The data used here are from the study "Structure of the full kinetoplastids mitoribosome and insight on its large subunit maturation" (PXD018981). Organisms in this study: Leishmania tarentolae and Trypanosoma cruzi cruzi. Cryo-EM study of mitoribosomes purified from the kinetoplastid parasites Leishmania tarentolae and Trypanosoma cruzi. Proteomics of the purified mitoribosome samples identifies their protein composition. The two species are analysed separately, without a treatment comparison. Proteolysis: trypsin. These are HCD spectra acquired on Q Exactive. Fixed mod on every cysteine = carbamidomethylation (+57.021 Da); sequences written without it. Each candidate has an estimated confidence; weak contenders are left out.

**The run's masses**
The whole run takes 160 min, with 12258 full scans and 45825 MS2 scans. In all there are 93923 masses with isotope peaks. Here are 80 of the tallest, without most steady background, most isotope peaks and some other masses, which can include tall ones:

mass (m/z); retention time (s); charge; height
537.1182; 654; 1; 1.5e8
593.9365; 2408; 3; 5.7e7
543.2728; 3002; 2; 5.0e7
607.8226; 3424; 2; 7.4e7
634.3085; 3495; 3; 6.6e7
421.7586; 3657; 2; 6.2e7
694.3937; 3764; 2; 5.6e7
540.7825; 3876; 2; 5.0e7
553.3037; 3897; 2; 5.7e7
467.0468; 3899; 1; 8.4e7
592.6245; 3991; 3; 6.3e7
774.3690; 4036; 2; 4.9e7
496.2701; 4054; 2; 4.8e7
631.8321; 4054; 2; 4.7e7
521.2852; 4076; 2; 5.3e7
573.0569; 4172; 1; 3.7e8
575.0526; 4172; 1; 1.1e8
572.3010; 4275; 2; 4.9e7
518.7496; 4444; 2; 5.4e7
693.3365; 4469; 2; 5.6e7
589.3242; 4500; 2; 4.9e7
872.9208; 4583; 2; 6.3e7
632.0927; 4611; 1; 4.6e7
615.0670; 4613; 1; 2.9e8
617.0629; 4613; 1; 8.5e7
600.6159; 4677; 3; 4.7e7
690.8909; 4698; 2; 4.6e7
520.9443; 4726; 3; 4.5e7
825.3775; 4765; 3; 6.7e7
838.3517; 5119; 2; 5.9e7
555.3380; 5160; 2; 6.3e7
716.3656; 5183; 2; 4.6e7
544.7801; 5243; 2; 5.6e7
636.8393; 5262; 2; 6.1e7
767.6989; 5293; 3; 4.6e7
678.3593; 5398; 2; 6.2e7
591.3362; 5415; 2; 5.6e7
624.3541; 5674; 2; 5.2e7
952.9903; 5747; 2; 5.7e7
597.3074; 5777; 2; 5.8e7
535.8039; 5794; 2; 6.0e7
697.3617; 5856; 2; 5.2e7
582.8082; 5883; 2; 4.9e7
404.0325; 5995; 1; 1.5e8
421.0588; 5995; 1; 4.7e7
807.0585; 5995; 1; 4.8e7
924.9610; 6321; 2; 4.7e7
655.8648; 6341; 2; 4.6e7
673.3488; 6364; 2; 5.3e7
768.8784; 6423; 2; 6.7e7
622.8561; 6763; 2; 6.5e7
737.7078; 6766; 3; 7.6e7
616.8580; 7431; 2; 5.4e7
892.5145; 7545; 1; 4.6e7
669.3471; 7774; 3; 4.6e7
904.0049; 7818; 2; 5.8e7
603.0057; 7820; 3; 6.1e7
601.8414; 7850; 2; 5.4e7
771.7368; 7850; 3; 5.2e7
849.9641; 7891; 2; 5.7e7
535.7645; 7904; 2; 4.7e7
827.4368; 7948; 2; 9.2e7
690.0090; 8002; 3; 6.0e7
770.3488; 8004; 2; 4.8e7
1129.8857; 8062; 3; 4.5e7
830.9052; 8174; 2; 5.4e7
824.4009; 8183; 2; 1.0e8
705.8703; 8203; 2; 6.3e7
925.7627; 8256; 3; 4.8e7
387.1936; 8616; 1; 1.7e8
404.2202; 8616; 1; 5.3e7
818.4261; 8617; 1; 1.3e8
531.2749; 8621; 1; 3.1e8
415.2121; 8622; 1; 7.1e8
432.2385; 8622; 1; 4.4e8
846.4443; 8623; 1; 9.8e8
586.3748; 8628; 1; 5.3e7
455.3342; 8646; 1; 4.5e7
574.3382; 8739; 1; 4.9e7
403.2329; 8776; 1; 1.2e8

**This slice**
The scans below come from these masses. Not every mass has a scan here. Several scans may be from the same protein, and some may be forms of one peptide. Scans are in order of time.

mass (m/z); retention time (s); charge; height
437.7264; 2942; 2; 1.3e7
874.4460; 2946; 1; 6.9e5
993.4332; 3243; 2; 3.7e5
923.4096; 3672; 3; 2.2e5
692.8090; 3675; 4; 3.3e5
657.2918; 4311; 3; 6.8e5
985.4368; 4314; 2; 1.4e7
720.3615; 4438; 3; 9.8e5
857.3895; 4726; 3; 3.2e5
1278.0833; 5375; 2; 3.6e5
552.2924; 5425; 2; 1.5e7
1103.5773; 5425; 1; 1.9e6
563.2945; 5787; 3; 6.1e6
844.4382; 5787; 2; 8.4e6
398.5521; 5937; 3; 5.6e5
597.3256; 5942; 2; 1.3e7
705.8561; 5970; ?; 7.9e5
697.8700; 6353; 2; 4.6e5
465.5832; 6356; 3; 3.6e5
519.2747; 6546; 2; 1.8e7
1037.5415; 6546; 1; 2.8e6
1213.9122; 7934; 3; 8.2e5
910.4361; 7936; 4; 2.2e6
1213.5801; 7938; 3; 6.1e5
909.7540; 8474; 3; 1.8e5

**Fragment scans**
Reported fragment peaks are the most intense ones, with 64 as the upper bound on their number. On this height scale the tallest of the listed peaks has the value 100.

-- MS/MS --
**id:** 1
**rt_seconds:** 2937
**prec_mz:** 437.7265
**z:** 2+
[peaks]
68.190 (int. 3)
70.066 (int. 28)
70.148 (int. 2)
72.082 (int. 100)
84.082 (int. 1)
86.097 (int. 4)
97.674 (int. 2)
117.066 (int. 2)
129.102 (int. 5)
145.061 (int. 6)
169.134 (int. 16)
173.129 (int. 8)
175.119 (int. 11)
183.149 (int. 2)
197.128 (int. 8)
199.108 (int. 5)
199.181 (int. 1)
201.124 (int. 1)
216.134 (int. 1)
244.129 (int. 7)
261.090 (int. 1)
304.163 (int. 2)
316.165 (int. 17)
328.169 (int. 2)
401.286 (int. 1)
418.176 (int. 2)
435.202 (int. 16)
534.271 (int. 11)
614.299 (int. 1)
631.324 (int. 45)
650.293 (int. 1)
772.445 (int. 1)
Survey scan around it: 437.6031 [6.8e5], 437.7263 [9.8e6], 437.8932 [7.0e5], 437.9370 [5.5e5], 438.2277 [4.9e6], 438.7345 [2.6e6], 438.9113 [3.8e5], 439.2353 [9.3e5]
ID: SGVPVMER
Match confidence: firm
Source protein: Uncharacterized protein (LtaPh_2822600, A0A640KM97)
Assigned peaks: [(72.082, "V immonium"), (631.324, "y5+"), (70.066, "P immonium"), (316.165, "y5++"), (169.134, "int VP-CO"), (435.202, "y3+"), (534.271, "y4+"), (175.119, "y1+"), (197.128, "int VP"), (244.129, "b3+"), (145.061, "b2+"), (117.066, "a2+"), (418.176, "y3-NH3+"), (304.163, "y2+"), (328.169, "int PVM"), (614.299, "y5-NH3+"), (216.134, "a3+"), (261.090, "int ME")]

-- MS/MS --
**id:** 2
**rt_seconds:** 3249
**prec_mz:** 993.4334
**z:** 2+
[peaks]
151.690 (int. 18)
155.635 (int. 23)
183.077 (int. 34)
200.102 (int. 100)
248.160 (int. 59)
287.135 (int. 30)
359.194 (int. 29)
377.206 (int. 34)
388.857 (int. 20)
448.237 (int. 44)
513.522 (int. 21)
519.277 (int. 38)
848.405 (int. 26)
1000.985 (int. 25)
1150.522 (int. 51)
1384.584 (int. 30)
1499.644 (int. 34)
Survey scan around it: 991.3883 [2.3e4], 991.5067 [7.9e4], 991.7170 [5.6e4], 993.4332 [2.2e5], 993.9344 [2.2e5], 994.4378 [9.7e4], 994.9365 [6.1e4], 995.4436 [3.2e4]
ID: AQSSLDSM[+15.9949]STNEEAAAETK
Match confidence: firm
Source protein: Uncharacterized protein (LtaPh_2822600, A0A640KM97)
Assigned peaks: [(200.102, "b2+"), (248.160, "y2+"), (1150.522, "y11+"), (448.237, "y4+"), (519.277, "y5+"), (183.077, "b2-NH3+"), (1499.644, "y14+"), (377.206, "y3+"), (1384.584, "y13+"), (287.135, "b3+"), (359.194, "y3-H2O+"), (848.405, "y8+")]

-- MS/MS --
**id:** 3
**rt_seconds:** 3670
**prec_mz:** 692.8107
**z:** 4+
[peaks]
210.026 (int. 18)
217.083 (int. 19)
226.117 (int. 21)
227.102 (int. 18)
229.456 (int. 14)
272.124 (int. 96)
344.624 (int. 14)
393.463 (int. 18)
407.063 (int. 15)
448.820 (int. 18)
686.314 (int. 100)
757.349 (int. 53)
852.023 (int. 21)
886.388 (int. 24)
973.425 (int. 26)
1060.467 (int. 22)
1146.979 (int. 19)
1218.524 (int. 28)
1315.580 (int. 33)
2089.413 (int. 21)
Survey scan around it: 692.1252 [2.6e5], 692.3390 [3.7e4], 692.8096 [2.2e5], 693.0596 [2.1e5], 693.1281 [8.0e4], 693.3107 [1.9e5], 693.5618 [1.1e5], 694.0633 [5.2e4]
ID: STTPSSEDAPHLETPSASSEAGEEHSK
Match confidence: good
Source protein: Uncharacterized protein (LtaPh_2822600, A0A640KM97)
Assigned peaks: [(686.314, "y6+"), (272.124, "b3-H2O+"), (757.349, "y7+"), (1315.580, "y13+"), (1218.524, "y12+"), (973.425, "b10+"), (886.388, "y8+"), (1060.467, "y10+"), (217.083, "int SE")]

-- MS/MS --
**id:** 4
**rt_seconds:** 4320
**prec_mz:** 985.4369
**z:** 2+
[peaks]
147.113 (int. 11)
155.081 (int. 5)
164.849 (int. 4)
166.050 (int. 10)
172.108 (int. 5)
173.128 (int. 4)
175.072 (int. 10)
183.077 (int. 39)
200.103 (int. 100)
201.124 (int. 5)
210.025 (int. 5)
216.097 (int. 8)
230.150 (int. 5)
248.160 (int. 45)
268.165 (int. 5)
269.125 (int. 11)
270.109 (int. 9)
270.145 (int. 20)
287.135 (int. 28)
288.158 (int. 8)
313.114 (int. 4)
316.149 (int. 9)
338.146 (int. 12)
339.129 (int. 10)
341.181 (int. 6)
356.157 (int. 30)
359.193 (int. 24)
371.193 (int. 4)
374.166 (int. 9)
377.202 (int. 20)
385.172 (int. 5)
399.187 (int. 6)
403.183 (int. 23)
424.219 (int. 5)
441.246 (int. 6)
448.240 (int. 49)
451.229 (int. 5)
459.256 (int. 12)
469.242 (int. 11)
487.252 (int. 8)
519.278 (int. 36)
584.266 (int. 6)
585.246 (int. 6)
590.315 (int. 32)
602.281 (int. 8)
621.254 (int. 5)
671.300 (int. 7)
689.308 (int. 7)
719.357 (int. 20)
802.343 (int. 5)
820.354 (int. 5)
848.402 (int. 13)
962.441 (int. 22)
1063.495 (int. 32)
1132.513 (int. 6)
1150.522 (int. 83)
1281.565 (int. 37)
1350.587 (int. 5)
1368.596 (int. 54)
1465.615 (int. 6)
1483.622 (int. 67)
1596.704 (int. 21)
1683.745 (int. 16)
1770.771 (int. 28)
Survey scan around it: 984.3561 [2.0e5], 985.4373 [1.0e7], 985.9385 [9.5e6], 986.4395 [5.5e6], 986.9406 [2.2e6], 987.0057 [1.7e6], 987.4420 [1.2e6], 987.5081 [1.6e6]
Relative to scan 2, this peptide measures about 15.99 Da lighter. Shared peaks include scan 2's b2+, b3+, y2+, y3+, y4+, y5+, y8+ and y11+. Shifted by that mass: that scan's y13+ to 1368.596, y14+ to 1483.622.
ID: AQSSLDSMSTNEEAAAETK
Match confidence: firm
Source protein: Uncharacterized protein (LtaPh_2822600, A0A640KM97)
Assigned peaks: [(200.103, "b2+"), (1150.522, "y11+"), (1483.622, "y14+"), (1368.596, "y13+"), (448.240, "y4+"), (248.160, "y2+"), (183.077, "b2-NH3+"), (1281.565, "y12+"), (519.278, "y5+"), (590.315, "y6+"), (1063.495, "y10+"), (356.157, "b4-H2O+"), (1770.771, "y17+"), (287.135, "b3+"), (359.193, "y3-H2O+"), (403.183, "int SSLD"), (962.441, "y9+"), (1596.704, "y15+"), (719.357, "y7+"), (270.145, "int SSL-H2O"), (377.202, "y3+"), (1683.745, "y16+"), (848.402, "y8+"), (459.256, "a5+"), (469.242, "b5-H2O+"), (269.125, "b3-H2O+"), (147.113, "y1+"), (175.072, "int SS"), (316.149, "int SLD"), (374.166, "b4+"), (270.109, "b3-NH3+"), (216.097, "int QS"), (602.281, "b6+"), (487.252, "b5+"), (288.158, "int SSL"), (671.300, "b7-H2O+"), (689.308, "b7+"), (1465.615, "y14-H2O+"), (584.266, "b6-H2O+"), (1132.513, "y11-H2O+"), (585.246, "b6-NH3+"), (230.150, "y2-H2O+"), (820.354, "b8+"), (802.343, "b8-H2O+"), (1350.587, "y13-H2O+"), (201.124, "int SL"), (172.108, "a2+"), (173.128, "int SL-CO")]

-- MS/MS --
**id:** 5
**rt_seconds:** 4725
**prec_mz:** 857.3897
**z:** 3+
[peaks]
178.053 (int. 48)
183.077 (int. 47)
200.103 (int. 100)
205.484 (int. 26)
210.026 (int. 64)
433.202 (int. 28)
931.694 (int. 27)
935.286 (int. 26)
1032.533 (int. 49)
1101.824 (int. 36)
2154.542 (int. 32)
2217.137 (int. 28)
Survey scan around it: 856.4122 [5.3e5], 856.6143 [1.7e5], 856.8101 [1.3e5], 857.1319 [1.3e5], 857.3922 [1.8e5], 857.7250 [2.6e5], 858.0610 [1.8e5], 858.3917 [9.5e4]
ID: AQSSLDSM[+15.9949]STNEEAAAETKAVEER
Match confidence: tentative
Source protein: Uncharacterized protein (LtaPh_2822600, A0A640KM97), if the peptide is right
Assigned peaks: [(200.103, "b2+"), (1032.533, "y9+"), (183.077, "b2-NH3+"), (433.202, "y3+")]

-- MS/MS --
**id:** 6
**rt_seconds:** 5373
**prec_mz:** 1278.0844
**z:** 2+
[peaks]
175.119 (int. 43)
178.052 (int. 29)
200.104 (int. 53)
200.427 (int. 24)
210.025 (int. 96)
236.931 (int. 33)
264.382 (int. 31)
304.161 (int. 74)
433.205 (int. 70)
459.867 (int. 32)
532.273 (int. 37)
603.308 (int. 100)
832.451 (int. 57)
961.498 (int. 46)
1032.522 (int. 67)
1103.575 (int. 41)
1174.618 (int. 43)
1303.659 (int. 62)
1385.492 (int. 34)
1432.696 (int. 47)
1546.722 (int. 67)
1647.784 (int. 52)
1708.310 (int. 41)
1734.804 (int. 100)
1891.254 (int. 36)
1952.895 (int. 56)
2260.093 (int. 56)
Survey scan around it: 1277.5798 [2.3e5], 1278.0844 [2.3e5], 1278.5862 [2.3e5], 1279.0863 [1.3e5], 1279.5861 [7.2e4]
ID: AQSSLDSMSTNEEAAAETKAVEER picked at isotope +1
Match confidence: firm
Source protein: Uncharacterized protein (LtaPh_2822600, A0A640KM97)
Assigned peaks: [(603.308, "y5+"), (1734.804, "y16+"), (304.161, "y2+"), (433.205, "y3+"), (1546.722, "y14+"), (1032.522, "y9+"), (1303.659, "y12+"), (832.451, "y7+"), (1952.895, "y18+"), (200.104, "b2+"), (1647.784, "y15+"), (1432.696, "y13+"), (961.498, "y8+"), (175.119, "y1+"), (1174.618, "y11+"), (1103.575, "y10+"), (532.273, "y4+")]

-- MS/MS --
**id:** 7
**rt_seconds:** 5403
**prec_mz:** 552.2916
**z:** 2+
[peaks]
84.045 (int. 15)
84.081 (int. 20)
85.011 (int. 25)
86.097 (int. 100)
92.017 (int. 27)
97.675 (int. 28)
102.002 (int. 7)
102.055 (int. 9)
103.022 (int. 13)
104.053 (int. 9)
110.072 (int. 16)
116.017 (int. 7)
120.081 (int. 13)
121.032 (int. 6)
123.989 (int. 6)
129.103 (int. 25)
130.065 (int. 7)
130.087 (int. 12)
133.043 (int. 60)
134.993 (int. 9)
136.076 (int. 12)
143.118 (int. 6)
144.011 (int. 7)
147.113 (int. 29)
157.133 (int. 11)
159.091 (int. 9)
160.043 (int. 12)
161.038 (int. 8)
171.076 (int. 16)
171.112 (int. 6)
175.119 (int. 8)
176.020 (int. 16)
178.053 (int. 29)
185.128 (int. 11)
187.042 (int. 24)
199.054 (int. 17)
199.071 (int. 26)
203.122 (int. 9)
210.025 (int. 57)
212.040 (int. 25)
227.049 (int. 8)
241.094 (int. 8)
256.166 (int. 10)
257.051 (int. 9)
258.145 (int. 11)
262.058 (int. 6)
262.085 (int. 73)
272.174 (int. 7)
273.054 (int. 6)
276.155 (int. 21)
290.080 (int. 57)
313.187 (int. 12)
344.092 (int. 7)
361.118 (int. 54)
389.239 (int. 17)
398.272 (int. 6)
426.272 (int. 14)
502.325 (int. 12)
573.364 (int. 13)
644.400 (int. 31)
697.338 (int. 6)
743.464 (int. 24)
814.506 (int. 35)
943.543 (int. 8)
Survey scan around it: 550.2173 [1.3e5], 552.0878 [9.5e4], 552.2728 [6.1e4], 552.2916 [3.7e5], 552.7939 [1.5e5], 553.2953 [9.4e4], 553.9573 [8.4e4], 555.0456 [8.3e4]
ID: CEAVAALLEK
Match confidence: firm
Source protein: Uncharacterized protein (LtaPh_2822600, A0A640KM97)
Assigned peaks: [(86.097, "L/I immonium"), (262.085, "a2+"), (133.043, "a1+"), (290.080, "b2+"), (361.118, "b3+"), (814.506, "y8+"), (644.400, "y6+"), (147.113, "y1+"), (129.103, "y1-H2O+"), (743.464, "y7+"), (276.155, "y2+"), (84.081, "K-NH3 immonium"), (389.239, "y3+"), (84.045, "E-H2O immonium"), (573.364, "y5+"), (313.187, "int AVAA"), (130.087, "y1-NH3+"), (502.325, "y4+"), (258.145, "y2-H2O+"), (157.133, "int AL-CO"), (185.128, "int AL"), (256.166, "int AAL"), (102.055, "E immonium"), (943.543, "y9+"), (143.118, "int AV-CO"), (171.112, "int AV"), (697.338, "b7-H2O+")]

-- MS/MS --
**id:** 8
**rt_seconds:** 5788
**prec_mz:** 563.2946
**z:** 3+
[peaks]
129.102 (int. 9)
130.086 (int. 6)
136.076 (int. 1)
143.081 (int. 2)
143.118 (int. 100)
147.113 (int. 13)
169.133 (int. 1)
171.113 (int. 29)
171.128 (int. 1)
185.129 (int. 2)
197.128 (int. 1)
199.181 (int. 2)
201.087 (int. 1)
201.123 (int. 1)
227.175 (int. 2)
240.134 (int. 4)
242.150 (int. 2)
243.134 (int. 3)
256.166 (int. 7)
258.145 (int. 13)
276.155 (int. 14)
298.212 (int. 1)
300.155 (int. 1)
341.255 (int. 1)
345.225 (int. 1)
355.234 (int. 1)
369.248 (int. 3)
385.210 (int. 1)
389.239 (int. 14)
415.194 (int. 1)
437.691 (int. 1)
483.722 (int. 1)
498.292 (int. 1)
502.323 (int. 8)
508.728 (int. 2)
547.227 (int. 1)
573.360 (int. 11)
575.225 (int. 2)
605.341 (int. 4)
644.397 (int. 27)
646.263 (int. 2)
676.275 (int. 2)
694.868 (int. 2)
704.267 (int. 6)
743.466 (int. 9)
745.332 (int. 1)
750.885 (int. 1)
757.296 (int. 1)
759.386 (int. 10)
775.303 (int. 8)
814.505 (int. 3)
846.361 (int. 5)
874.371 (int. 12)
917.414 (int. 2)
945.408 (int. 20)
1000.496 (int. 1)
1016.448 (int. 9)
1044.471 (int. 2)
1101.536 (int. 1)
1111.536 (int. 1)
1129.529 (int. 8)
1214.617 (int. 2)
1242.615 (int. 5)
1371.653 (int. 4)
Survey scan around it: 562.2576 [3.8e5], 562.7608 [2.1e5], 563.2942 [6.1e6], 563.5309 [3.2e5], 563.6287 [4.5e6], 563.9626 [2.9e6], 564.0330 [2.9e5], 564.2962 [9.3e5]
Compared with scan 7, this peptide measures about 584.29 Da heavier. Shared peaks include that scan's y1+, y2+, y3+, y4+, y5+, y6+, y7+ and y8+. Shifted by that mass: scan 7's b2+ to 874.371 (b7+ here), b3+ to 945.408 (b8+ here).
ID: AVEERCEAVAALLEK
Match confidence: firm
Source protein: Uncharacterized protein (LtaPh_2822600, A0A640KM97)
Assigned peaks: [(143.118, "a2+"), (171.113, "b2+"), (644.397, "y6+"), (945.408, "b8+"), (276.155, "y2+"), (389.239, "y3+"), (147.113, "y1+"), (258.145, "y2-H2O+"), (874.371, "b7+"), (573.360, "y5+"), (759.386, "y13++"), (129.102, "y1-H2O+"), (743.466, "y7+"), (502.323, "y4+"), (256.166, "int AAL"), (130.086, "y1-NH3+"), (814.505, "y8+"), (369.248, "int AALL"), (243.134, "int LE"), (1044.471, "b9+"), (694.868, "y12++"), (575.225, "int EERC"), (143.081, "int AA"), (227.175, "int LL"), (917.414, "a8+"), (199.181, "int LL-CO"), (185.129, "int AL"), (242.150, "int AVA"), (355.234, "int VAAL"), (201.087, "int EA"), (298.212, "int ALL"), (415.194, "int EER"), (300.155, "b3+"), (437.691, "b7++"), (745.332, "b6+")]

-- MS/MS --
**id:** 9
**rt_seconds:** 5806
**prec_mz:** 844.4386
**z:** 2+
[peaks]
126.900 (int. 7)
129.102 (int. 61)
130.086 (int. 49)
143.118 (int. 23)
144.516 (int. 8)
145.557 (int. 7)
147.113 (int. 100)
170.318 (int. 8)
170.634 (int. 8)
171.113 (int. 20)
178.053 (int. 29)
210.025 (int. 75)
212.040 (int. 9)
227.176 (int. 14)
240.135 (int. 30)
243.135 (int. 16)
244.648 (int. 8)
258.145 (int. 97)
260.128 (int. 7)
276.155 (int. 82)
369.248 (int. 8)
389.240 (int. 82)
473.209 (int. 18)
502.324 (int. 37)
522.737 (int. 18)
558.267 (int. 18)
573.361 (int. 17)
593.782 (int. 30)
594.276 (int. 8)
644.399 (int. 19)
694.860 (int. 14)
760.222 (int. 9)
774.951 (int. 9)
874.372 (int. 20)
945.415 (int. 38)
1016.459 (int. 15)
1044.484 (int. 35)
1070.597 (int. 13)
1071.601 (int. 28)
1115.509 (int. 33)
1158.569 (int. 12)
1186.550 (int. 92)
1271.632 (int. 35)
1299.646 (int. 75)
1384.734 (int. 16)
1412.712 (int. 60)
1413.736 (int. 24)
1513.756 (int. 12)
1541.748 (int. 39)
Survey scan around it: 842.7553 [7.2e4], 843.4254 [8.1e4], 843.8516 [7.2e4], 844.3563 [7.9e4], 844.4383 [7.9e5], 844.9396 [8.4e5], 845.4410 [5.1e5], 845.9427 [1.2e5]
Same neutral mass as scan 8, in a different charge state and at about the same time. The peaks in common include scan 8's b9+, y1+, y2+, y3+, y4+, y5+, y6+ and y12++.
ID: AVEERCEAVAALLEK
Match confidence: firm
Source protein: Uncharacterized protein (LtaPh_2822600, A0A640KM97)
Assigned peaks: [(147.113, "y1+"), (258.145, "y2-H2O+"), (1186.550, "b11+"), (276.155, "y2+"), (389.240, "y3+"), (1299.646, "b12+"), (129.102, "y1-H2O+"), (1412.712, "b13+"), (130.086, "y1-NH3+"), (1541.748, "b14+"), (945.415, "b8+"), (502.324, "y4+"), (1044.484, "b9+"), (1115.509, "b10+"), (593.782, "b11++"), (143.118, "a2+"), (171.113, "b2+"), (874.372, "b7+"), (644.399, "y6+"), (473.209, "b8++"), (558.267, "b10++"), (522.737, "b9++"), (573.361, "y5+"), (243.135, "int LE"), (1384.734, "a13+"), (227.176, "int LL"), (694.860, "y12++"), (369.248, "int AALL")]

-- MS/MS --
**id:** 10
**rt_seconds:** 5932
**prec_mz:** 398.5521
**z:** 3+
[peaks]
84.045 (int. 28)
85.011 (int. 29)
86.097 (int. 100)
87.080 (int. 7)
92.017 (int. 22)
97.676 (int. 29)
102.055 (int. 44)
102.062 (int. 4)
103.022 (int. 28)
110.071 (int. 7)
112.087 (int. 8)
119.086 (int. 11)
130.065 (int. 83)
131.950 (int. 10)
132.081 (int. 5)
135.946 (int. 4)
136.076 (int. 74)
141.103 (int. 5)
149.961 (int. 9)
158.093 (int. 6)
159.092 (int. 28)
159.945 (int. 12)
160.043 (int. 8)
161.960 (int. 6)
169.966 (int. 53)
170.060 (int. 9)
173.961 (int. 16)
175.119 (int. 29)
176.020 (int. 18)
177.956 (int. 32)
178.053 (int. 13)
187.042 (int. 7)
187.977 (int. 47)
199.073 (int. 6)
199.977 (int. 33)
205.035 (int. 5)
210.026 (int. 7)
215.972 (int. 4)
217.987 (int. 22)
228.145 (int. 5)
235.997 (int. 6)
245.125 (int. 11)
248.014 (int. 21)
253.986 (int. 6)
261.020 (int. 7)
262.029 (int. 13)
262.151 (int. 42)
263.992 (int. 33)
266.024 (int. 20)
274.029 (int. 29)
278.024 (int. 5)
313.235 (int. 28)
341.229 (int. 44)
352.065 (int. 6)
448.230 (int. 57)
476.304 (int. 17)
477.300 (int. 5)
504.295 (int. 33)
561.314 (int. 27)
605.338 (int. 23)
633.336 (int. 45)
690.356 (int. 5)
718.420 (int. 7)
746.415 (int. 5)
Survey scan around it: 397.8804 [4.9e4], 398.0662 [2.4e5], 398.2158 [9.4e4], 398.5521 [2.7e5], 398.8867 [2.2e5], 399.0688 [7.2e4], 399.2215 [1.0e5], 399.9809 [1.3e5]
ID: RAIYELWSR
Match confidence: firm
Source protein: Uncharacterized protein (LtaPh_2822600, A0A640KM97)
Assigned peaks: [(86.097, "L/I immonium"), (136.076, "Y immonium"), (448.230, "y3+"), (633.336, "b5+"), (341.229, "b3+"), (102.055, "E immonium"), (262.151, "y2+"), (504.295, "b4+"), (175.119, "y1+"), (313.235, "a3+"), (84.045, "E-H2O immonium"), (159.092, "W immonium"), (561.314, "y4+"), (605.338, "a5+"), (245.125, "y2-NH3+"), (112.087, "R-NH3 immonium"), (718.420, "a6+"), (158.093, "y1-NH3+"), (690.356, "y5+"), (228.145, "b2+"), (746.415, "b6+")]

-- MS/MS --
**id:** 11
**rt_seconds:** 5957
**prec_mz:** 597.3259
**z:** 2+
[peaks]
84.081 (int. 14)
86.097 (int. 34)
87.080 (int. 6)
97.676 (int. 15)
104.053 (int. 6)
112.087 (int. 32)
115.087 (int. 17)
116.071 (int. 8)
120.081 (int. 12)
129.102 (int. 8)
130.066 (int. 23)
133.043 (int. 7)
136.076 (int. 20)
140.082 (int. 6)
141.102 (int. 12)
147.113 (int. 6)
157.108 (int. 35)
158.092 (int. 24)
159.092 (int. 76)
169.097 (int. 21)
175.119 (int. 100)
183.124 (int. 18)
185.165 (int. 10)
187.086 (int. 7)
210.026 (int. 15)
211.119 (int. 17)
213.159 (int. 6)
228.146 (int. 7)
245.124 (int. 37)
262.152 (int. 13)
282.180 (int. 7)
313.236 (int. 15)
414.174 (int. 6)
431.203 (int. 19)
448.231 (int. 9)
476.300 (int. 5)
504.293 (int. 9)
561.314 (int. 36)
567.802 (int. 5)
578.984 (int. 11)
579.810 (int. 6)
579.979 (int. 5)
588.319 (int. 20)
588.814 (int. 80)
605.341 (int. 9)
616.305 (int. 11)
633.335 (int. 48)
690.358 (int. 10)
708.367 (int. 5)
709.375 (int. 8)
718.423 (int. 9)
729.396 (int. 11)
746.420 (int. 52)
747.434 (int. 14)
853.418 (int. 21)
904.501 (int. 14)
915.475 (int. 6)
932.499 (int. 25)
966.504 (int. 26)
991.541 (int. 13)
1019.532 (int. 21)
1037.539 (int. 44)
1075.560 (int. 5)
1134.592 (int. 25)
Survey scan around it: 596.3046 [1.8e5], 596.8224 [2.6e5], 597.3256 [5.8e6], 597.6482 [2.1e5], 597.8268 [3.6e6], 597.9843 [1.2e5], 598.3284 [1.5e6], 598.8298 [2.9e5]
Same neutral mass as scan 10, at another charge and at about the same time. Recurring here: that scan's b4+, b5+, b6+, y1+, y2+, y3+, y4+ and y5+.
ID: RAIYELWSR
Match confidence: firm
Source protein: Uncharacterized protein (LtaPh_2822600, A0A640KM97)
Assigned peaks: [(175.119, "y1+"), (588.814, "prec-NH3++"), (159.092, "W immonium"), (746.420, "b6+"), (633.335, "b5+"), (1037.539, "y8+"), (245.124, "y2-NH3+"), (561.314, "y4+"), (157.108, "y1-H2O+"), (86.097, "L/I immonium"), (112.087, "R-NH3 immonium"), (966.504, "y7+"), (932.499, "b7+"), (158.092, "y1-NH3+"), (853.418, "y6+"), (1019.532, "b8+"), (588.319, "prec-H2O++"), (136.076, "Y immonium"), (431.203, "y3-NH3+"), (211.119, "b2-NH3+"), (313.236, "a3+"), (904.501, "a7+"), (991.541, "a8+"), (262.152, "y2+"), (729.396, "b6-NH3+"), (616.305, "b5-NH3+"), (690.358, "y5+"), (448.231, "y3+"), (605.341, "a5+"), (504.293, "b4+"), (718.423, "a6+"), (228.146, "b2+"), (915.475, "b7-NH3+"), (476.300, "a4+")]

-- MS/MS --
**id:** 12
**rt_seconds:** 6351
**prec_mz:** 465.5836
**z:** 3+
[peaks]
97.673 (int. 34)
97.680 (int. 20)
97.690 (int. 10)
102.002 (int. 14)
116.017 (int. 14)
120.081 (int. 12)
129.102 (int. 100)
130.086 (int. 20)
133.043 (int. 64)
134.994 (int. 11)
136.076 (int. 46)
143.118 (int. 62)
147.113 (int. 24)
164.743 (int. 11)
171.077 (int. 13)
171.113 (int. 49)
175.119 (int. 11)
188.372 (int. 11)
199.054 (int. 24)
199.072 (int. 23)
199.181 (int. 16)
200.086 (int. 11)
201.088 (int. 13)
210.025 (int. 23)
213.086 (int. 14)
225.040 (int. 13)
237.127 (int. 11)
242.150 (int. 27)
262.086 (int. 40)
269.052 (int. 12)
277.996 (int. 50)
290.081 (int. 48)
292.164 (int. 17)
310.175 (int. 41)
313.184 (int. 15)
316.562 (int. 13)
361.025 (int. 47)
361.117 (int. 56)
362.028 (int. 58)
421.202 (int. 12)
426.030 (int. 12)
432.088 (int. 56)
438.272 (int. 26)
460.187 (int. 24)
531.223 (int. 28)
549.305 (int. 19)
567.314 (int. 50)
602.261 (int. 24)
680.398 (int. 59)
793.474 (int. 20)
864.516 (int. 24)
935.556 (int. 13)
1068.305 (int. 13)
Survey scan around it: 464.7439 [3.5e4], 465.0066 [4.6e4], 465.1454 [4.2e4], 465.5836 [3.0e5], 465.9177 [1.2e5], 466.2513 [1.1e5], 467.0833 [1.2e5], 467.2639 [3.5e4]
Compared with scan 7, this peptide measures about 291.16 Da heavier. Recurring here: scan 7's b2+, b3+ and y1+. Moved by the same mass: that scan's y2+ to 567.314 (y4+ here), y3+ to 680.398 (y5+ here), y5+ to 864.516 (y7+ here), y6+ to 935.556 (y8+ here).
ID: CEAVAALLEKYK
Match confidence: firm
Source protein: Uncharacterized protein (LtaPh_2822600, A0A640KM97)
Assigned peaks: [(129.102, "y1-H2O+"), (133.043, "a1+"), (143.118, "int AV-CO"), (680.398, "y5+"), (361.117, "b3+"), (567.314, "y4+"), (171.113, "int AV"), (290.081, "b2+"), (136.076, "Y immonium"), (310.175, "y2+"), (262.086, "a2+"), (531.223, "b5+"), (242.150, "int AVA"), (438.272, "y3+"), (864.516, "y7+"), (602.261, "b6+"), (460.187, "b4+"), (147.113, "y1+"), (130.086, "y1-NH3+"), (549.305, "y4-H2O+"), (292.164, "y2-H2O+"), (313.184, "int AVAA"), (201.088, "int EA"), (935.556, "y8+")]

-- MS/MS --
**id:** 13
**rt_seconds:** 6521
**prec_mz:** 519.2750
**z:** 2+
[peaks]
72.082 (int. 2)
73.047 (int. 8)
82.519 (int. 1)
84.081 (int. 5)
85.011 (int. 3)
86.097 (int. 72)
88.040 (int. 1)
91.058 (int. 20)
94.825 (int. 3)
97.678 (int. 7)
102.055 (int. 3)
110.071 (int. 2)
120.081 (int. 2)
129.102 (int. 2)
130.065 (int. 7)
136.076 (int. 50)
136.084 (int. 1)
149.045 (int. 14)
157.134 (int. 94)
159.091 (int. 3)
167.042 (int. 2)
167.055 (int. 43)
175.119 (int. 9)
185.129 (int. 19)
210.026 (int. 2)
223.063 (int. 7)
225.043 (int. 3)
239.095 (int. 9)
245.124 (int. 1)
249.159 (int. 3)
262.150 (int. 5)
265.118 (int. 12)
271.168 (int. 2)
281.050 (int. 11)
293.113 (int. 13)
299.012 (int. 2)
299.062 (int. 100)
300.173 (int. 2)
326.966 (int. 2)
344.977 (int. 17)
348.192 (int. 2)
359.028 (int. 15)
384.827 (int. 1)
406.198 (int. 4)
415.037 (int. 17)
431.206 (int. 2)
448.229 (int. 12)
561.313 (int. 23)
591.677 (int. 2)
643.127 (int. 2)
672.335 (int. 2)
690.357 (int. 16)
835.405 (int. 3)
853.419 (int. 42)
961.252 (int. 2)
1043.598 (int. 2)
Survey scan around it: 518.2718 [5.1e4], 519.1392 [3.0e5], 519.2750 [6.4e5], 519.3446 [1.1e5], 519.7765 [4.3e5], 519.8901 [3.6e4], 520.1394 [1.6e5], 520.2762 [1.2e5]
Relative to scan 10, the neutral mass is about 156.10 Da lighter. The peaks in common include scan 10's y1+, y2+, y3+, y4+ and y5+. Moved by the same mass: that scan's b3+ to 185.129 (b2+ here), b4+ to 348.192 (b3+ here).
ID: AIYELWSR
Match confidence: firm
Source protein: Uncharacterized protein (LtaPh_2822600, A0A640KM97)
Assigned peaks: [(157.134, "a2+"), (86.097, "L/I immonium"), (136.076, "Y immonium"), (853.419, "y6+"), (561.313, "y4+"), (185.129, "b2+"), (690.357, "y5+"), (293.113, "int YE"), (265.118, "int YE-CO"), (448.229, "y3+"), (175.119, "y1+"), (262.150, "y2+"), (406.198, "int IYE"), (159.091, "W immonium"), (835.405, "y6-H2O+"), (102.055, "E immonium"), (431.206, "y3-NH3+"), (348.192, "b3+"), (300.173, "int LW"), (245.124, "y2-NH3+")]

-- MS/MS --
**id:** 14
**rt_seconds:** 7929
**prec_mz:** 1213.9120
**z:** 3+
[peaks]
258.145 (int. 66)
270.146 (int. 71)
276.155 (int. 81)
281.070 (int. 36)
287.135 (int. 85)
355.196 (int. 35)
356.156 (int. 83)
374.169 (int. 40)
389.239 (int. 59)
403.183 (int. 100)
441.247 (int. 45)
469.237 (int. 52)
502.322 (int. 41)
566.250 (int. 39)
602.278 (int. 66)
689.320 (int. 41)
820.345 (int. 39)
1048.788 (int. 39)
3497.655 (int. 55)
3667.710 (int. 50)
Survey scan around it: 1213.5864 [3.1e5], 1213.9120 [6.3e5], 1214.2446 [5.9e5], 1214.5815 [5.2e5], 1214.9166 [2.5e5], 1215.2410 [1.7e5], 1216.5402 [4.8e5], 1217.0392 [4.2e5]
ID: AQSSLDSMSTNEEAAAETKAVEERCEAVAALLEK picked at isotope +1
Match confidence: tentative
Source protein: Uncharacterized protein (LtaPh_2822600, A0A640KM97), if the peptide is right
Assigned peaks: [(403.183, "int SSLD"), (287.135, "b3+"), (356.156, "b4-H2O+"), (276.155, "y2+"), (258.145, "y2-H2O+"), (602.278, "b6+"), (389.239, "y3+"), (469.237, "b5-H2O+"), (502.322, "y4+"), (374.169, "b4+"), (820.345, "b8+")]

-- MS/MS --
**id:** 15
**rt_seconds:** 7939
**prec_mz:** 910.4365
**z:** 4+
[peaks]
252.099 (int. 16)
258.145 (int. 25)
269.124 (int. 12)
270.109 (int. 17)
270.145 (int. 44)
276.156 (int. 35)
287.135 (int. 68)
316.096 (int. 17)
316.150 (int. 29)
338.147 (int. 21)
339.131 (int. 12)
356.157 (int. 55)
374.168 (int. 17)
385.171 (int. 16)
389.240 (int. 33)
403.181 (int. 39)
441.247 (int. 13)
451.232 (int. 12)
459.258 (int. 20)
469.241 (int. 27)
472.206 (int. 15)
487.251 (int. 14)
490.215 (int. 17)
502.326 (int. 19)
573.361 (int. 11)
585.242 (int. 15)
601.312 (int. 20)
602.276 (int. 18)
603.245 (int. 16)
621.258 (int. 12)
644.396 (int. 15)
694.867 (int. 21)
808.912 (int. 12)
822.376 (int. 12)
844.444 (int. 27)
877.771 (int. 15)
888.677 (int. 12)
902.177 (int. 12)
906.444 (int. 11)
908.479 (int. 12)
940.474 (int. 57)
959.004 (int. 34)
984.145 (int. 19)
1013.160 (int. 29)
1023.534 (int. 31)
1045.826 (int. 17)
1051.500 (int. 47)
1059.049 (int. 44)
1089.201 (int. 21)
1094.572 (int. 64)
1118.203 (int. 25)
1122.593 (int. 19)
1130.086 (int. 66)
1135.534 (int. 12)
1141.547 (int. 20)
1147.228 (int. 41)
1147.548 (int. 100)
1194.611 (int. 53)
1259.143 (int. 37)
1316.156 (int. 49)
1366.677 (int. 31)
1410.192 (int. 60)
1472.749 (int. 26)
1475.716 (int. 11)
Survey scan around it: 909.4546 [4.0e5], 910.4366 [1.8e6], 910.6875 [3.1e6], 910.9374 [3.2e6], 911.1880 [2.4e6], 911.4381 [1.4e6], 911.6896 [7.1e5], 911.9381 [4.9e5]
Relative to scan 4, the neutral mass is about 1668.86 Da heavier. Shared peaks include that scan's b3+, b4+, b5+ and b6+.
ID: AQSSLDSMSTNEEAAAETKAVEERCEAVAALLEK
Match confidence: firm
Source protein: Uncharacterized protein (LtaPh_2822600, A0A640KM97)
Assigned peaks: [(287.135, "b3+"), (1130.086, "y21++"), (1094.572, "y20++"), (1410.192, "y26++"), (940.474, "y26+++"), (356.157, "b4-H2O+"), (1194.611, "y22++"), (1316.156, "y24++"), (1051.500, "y29+++"), (1059.049, "y19++"), (1147.228, "y32+++"), (403.181, "int SSLD"), (1259.143, "y23++"), (276.156, "y2+"), (959.004, "y17++"), (389.240, "y3+"), (1366.677, "y25++"), (1023.534, "y18++"), (1013.160, "y28+++"), (316.150, "int SLD"), (469.241, "b5-H2O+"), (844.444, "y15++"), (258.145, "y2-H2O+"), (1118.203, "y31+++"), (694.867, "y12++"), (1089.201, "y30+++"), (459.258, "a5+"), (984.145, "y27+++"), (502.326, "y4+"), (602.276, "b6+"), (270.109, "b3-NH3+"), (374.168, "b4+"), (644.396, "y6+"), (877.771, "y24+++"), (487.251, "b5+"), (269.124, "b3-H2O+"), (808.912, "y14++"), (908.479, "y16++"), (573.361, "y5+"), (1475.716, "y27++")]

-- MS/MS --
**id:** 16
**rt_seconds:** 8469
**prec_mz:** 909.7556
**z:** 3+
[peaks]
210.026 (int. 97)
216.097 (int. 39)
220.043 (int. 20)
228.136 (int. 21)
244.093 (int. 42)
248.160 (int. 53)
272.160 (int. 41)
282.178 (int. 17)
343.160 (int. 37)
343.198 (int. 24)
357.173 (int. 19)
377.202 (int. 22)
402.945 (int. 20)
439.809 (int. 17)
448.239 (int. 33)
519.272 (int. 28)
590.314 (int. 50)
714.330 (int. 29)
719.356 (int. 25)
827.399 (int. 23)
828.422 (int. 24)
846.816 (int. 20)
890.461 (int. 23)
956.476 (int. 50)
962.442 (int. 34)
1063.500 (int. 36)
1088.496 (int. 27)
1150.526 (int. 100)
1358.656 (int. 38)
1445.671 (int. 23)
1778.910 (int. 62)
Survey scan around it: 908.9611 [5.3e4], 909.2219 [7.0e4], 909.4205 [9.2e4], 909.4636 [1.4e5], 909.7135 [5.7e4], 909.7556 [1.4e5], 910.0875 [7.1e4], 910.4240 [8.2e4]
ID: TAVAEERAQSSLDSMSTNEEAAAETK picked at isotope +1
Match confidence: firm
Source protein: Uncharacterized protein (LtaPh_2822600, A0A640KM97)
Assigned peaks: [(1150.526, "y11+"), (248.160, "y2+"), (956.476, "b9+"), (590.314, "y6+"), (244.093, "int NE"), (272.160, "b3+"), (216.097, "int QS"), (1358.656, "b13+"), (343.160, "int EAAA"), (1063.500, "y10+"), (962.442, "y9+"), (448.239, "y4+"), (519.272, "y5+"), (719.356, "y7+"), (343.198, "b4+"), (828.422, "b8+"), (1445.671, "b14+"), (377.202, "y3+")]

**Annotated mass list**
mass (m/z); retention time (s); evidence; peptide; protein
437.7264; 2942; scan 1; SGVPVMER; Uncharacterized protein (A0A640KM97)
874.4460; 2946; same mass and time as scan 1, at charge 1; SGVPVMER; Uncharacterized protein (A0A640KM97)
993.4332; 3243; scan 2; AQSSLDSM[+15.9949]STNEEAAAETK; Uncharacterized protein (A0A640KM97)
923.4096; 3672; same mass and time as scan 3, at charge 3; STTPSSEDAPHLETPSASSEAGEEHSK; Uncharacterized protein (A0A640KM97)
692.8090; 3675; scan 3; STTPSSEDAPHLETPSASSEAGEEHSK; Uncharacterized protein (A0A640KM97)
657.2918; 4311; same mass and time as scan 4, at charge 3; AQSSLDSMSTNEEAAAETK; Uncharacterized protein (A0A640KM97)
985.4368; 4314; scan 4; AQSSLDSMSTNEEAAAETK; Uncharacterized protein (A0A640KM97)
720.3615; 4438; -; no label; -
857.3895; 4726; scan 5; AQSSLDSM[+15.9949]STNEEAAAETKAVEER (uncertain); Uncharacterized protein (A0A640KM97), if the peptide is right
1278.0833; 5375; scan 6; AQSSLDSMSTNEEAAAETKAVEER picked at isotope +1; Uncharacterized protein (A0A640KM97)
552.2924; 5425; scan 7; CEAVAALLEK; Uncharacterized protein (A0A640KM97)
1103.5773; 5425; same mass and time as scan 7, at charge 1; CEAVAALLEK; Uncharacterized protein (A0A640KM97)
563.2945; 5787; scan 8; AVEERCEAVAALLEK; Uncharacterized protein (A0A640KM97)
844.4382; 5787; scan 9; AVEERCEAVAALLEK; Uncharacterized protein (A0A640KM97)
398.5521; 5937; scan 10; RAIYELWSR; Uncharacterized protein (A0A640KM97)
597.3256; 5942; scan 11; RAIYELWSR; Uncharacterized protein (A0A640KM97)
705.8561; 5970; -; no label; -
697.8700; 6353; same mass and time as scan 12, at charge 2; CEAVAALLEKYK; Uncharacterized protein (A0A640KM97)
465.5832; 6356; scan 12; CEAVAALLEKYK; Uncharacterized protein (A0A640KM97)
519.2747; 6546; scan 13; AIYELWSR; Uncharacterized protein (A0A640KM97)
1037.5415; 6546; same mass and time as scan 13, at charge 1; AIYELWSR; Uncharacterized protein (A0A640KM97)
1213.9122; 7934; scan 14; AQSSLDSMSTNEEAAAETKAVEERCEAVAALLEK picked at isotope +1 (uncertain); Uncharacterized protein (A0A640KM97), if the peptide is right
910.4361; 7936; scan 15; AQSSLDSMSTNEEAAAETKAVEERCEAVAALLEK; Uncharacterized protein (A0A640KM97)
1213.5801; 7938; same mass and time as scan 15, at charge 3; AQSSLDSMSTNEEAAAETKAVEERCEAVAALLEK; Uncharacterized protein (A0A640KM97)
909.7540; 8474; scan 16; TAVAEERAQSSLDSMSTNEEAAAETK picked at isotope +1; Uncharacterized protein (A0A640KM97)

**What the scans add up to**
- Scans 1, 2, 3, 4, 6, 7, 8, 9, 10, 11, 12, 13, 15 and 16: 11 peptides of Uncharacterized protein (LtaPh_2822600, A0A640KM97). These scans cover residues 54-88 and 94-145 of its 330 residues. Scans 5 and 14 may belong here too.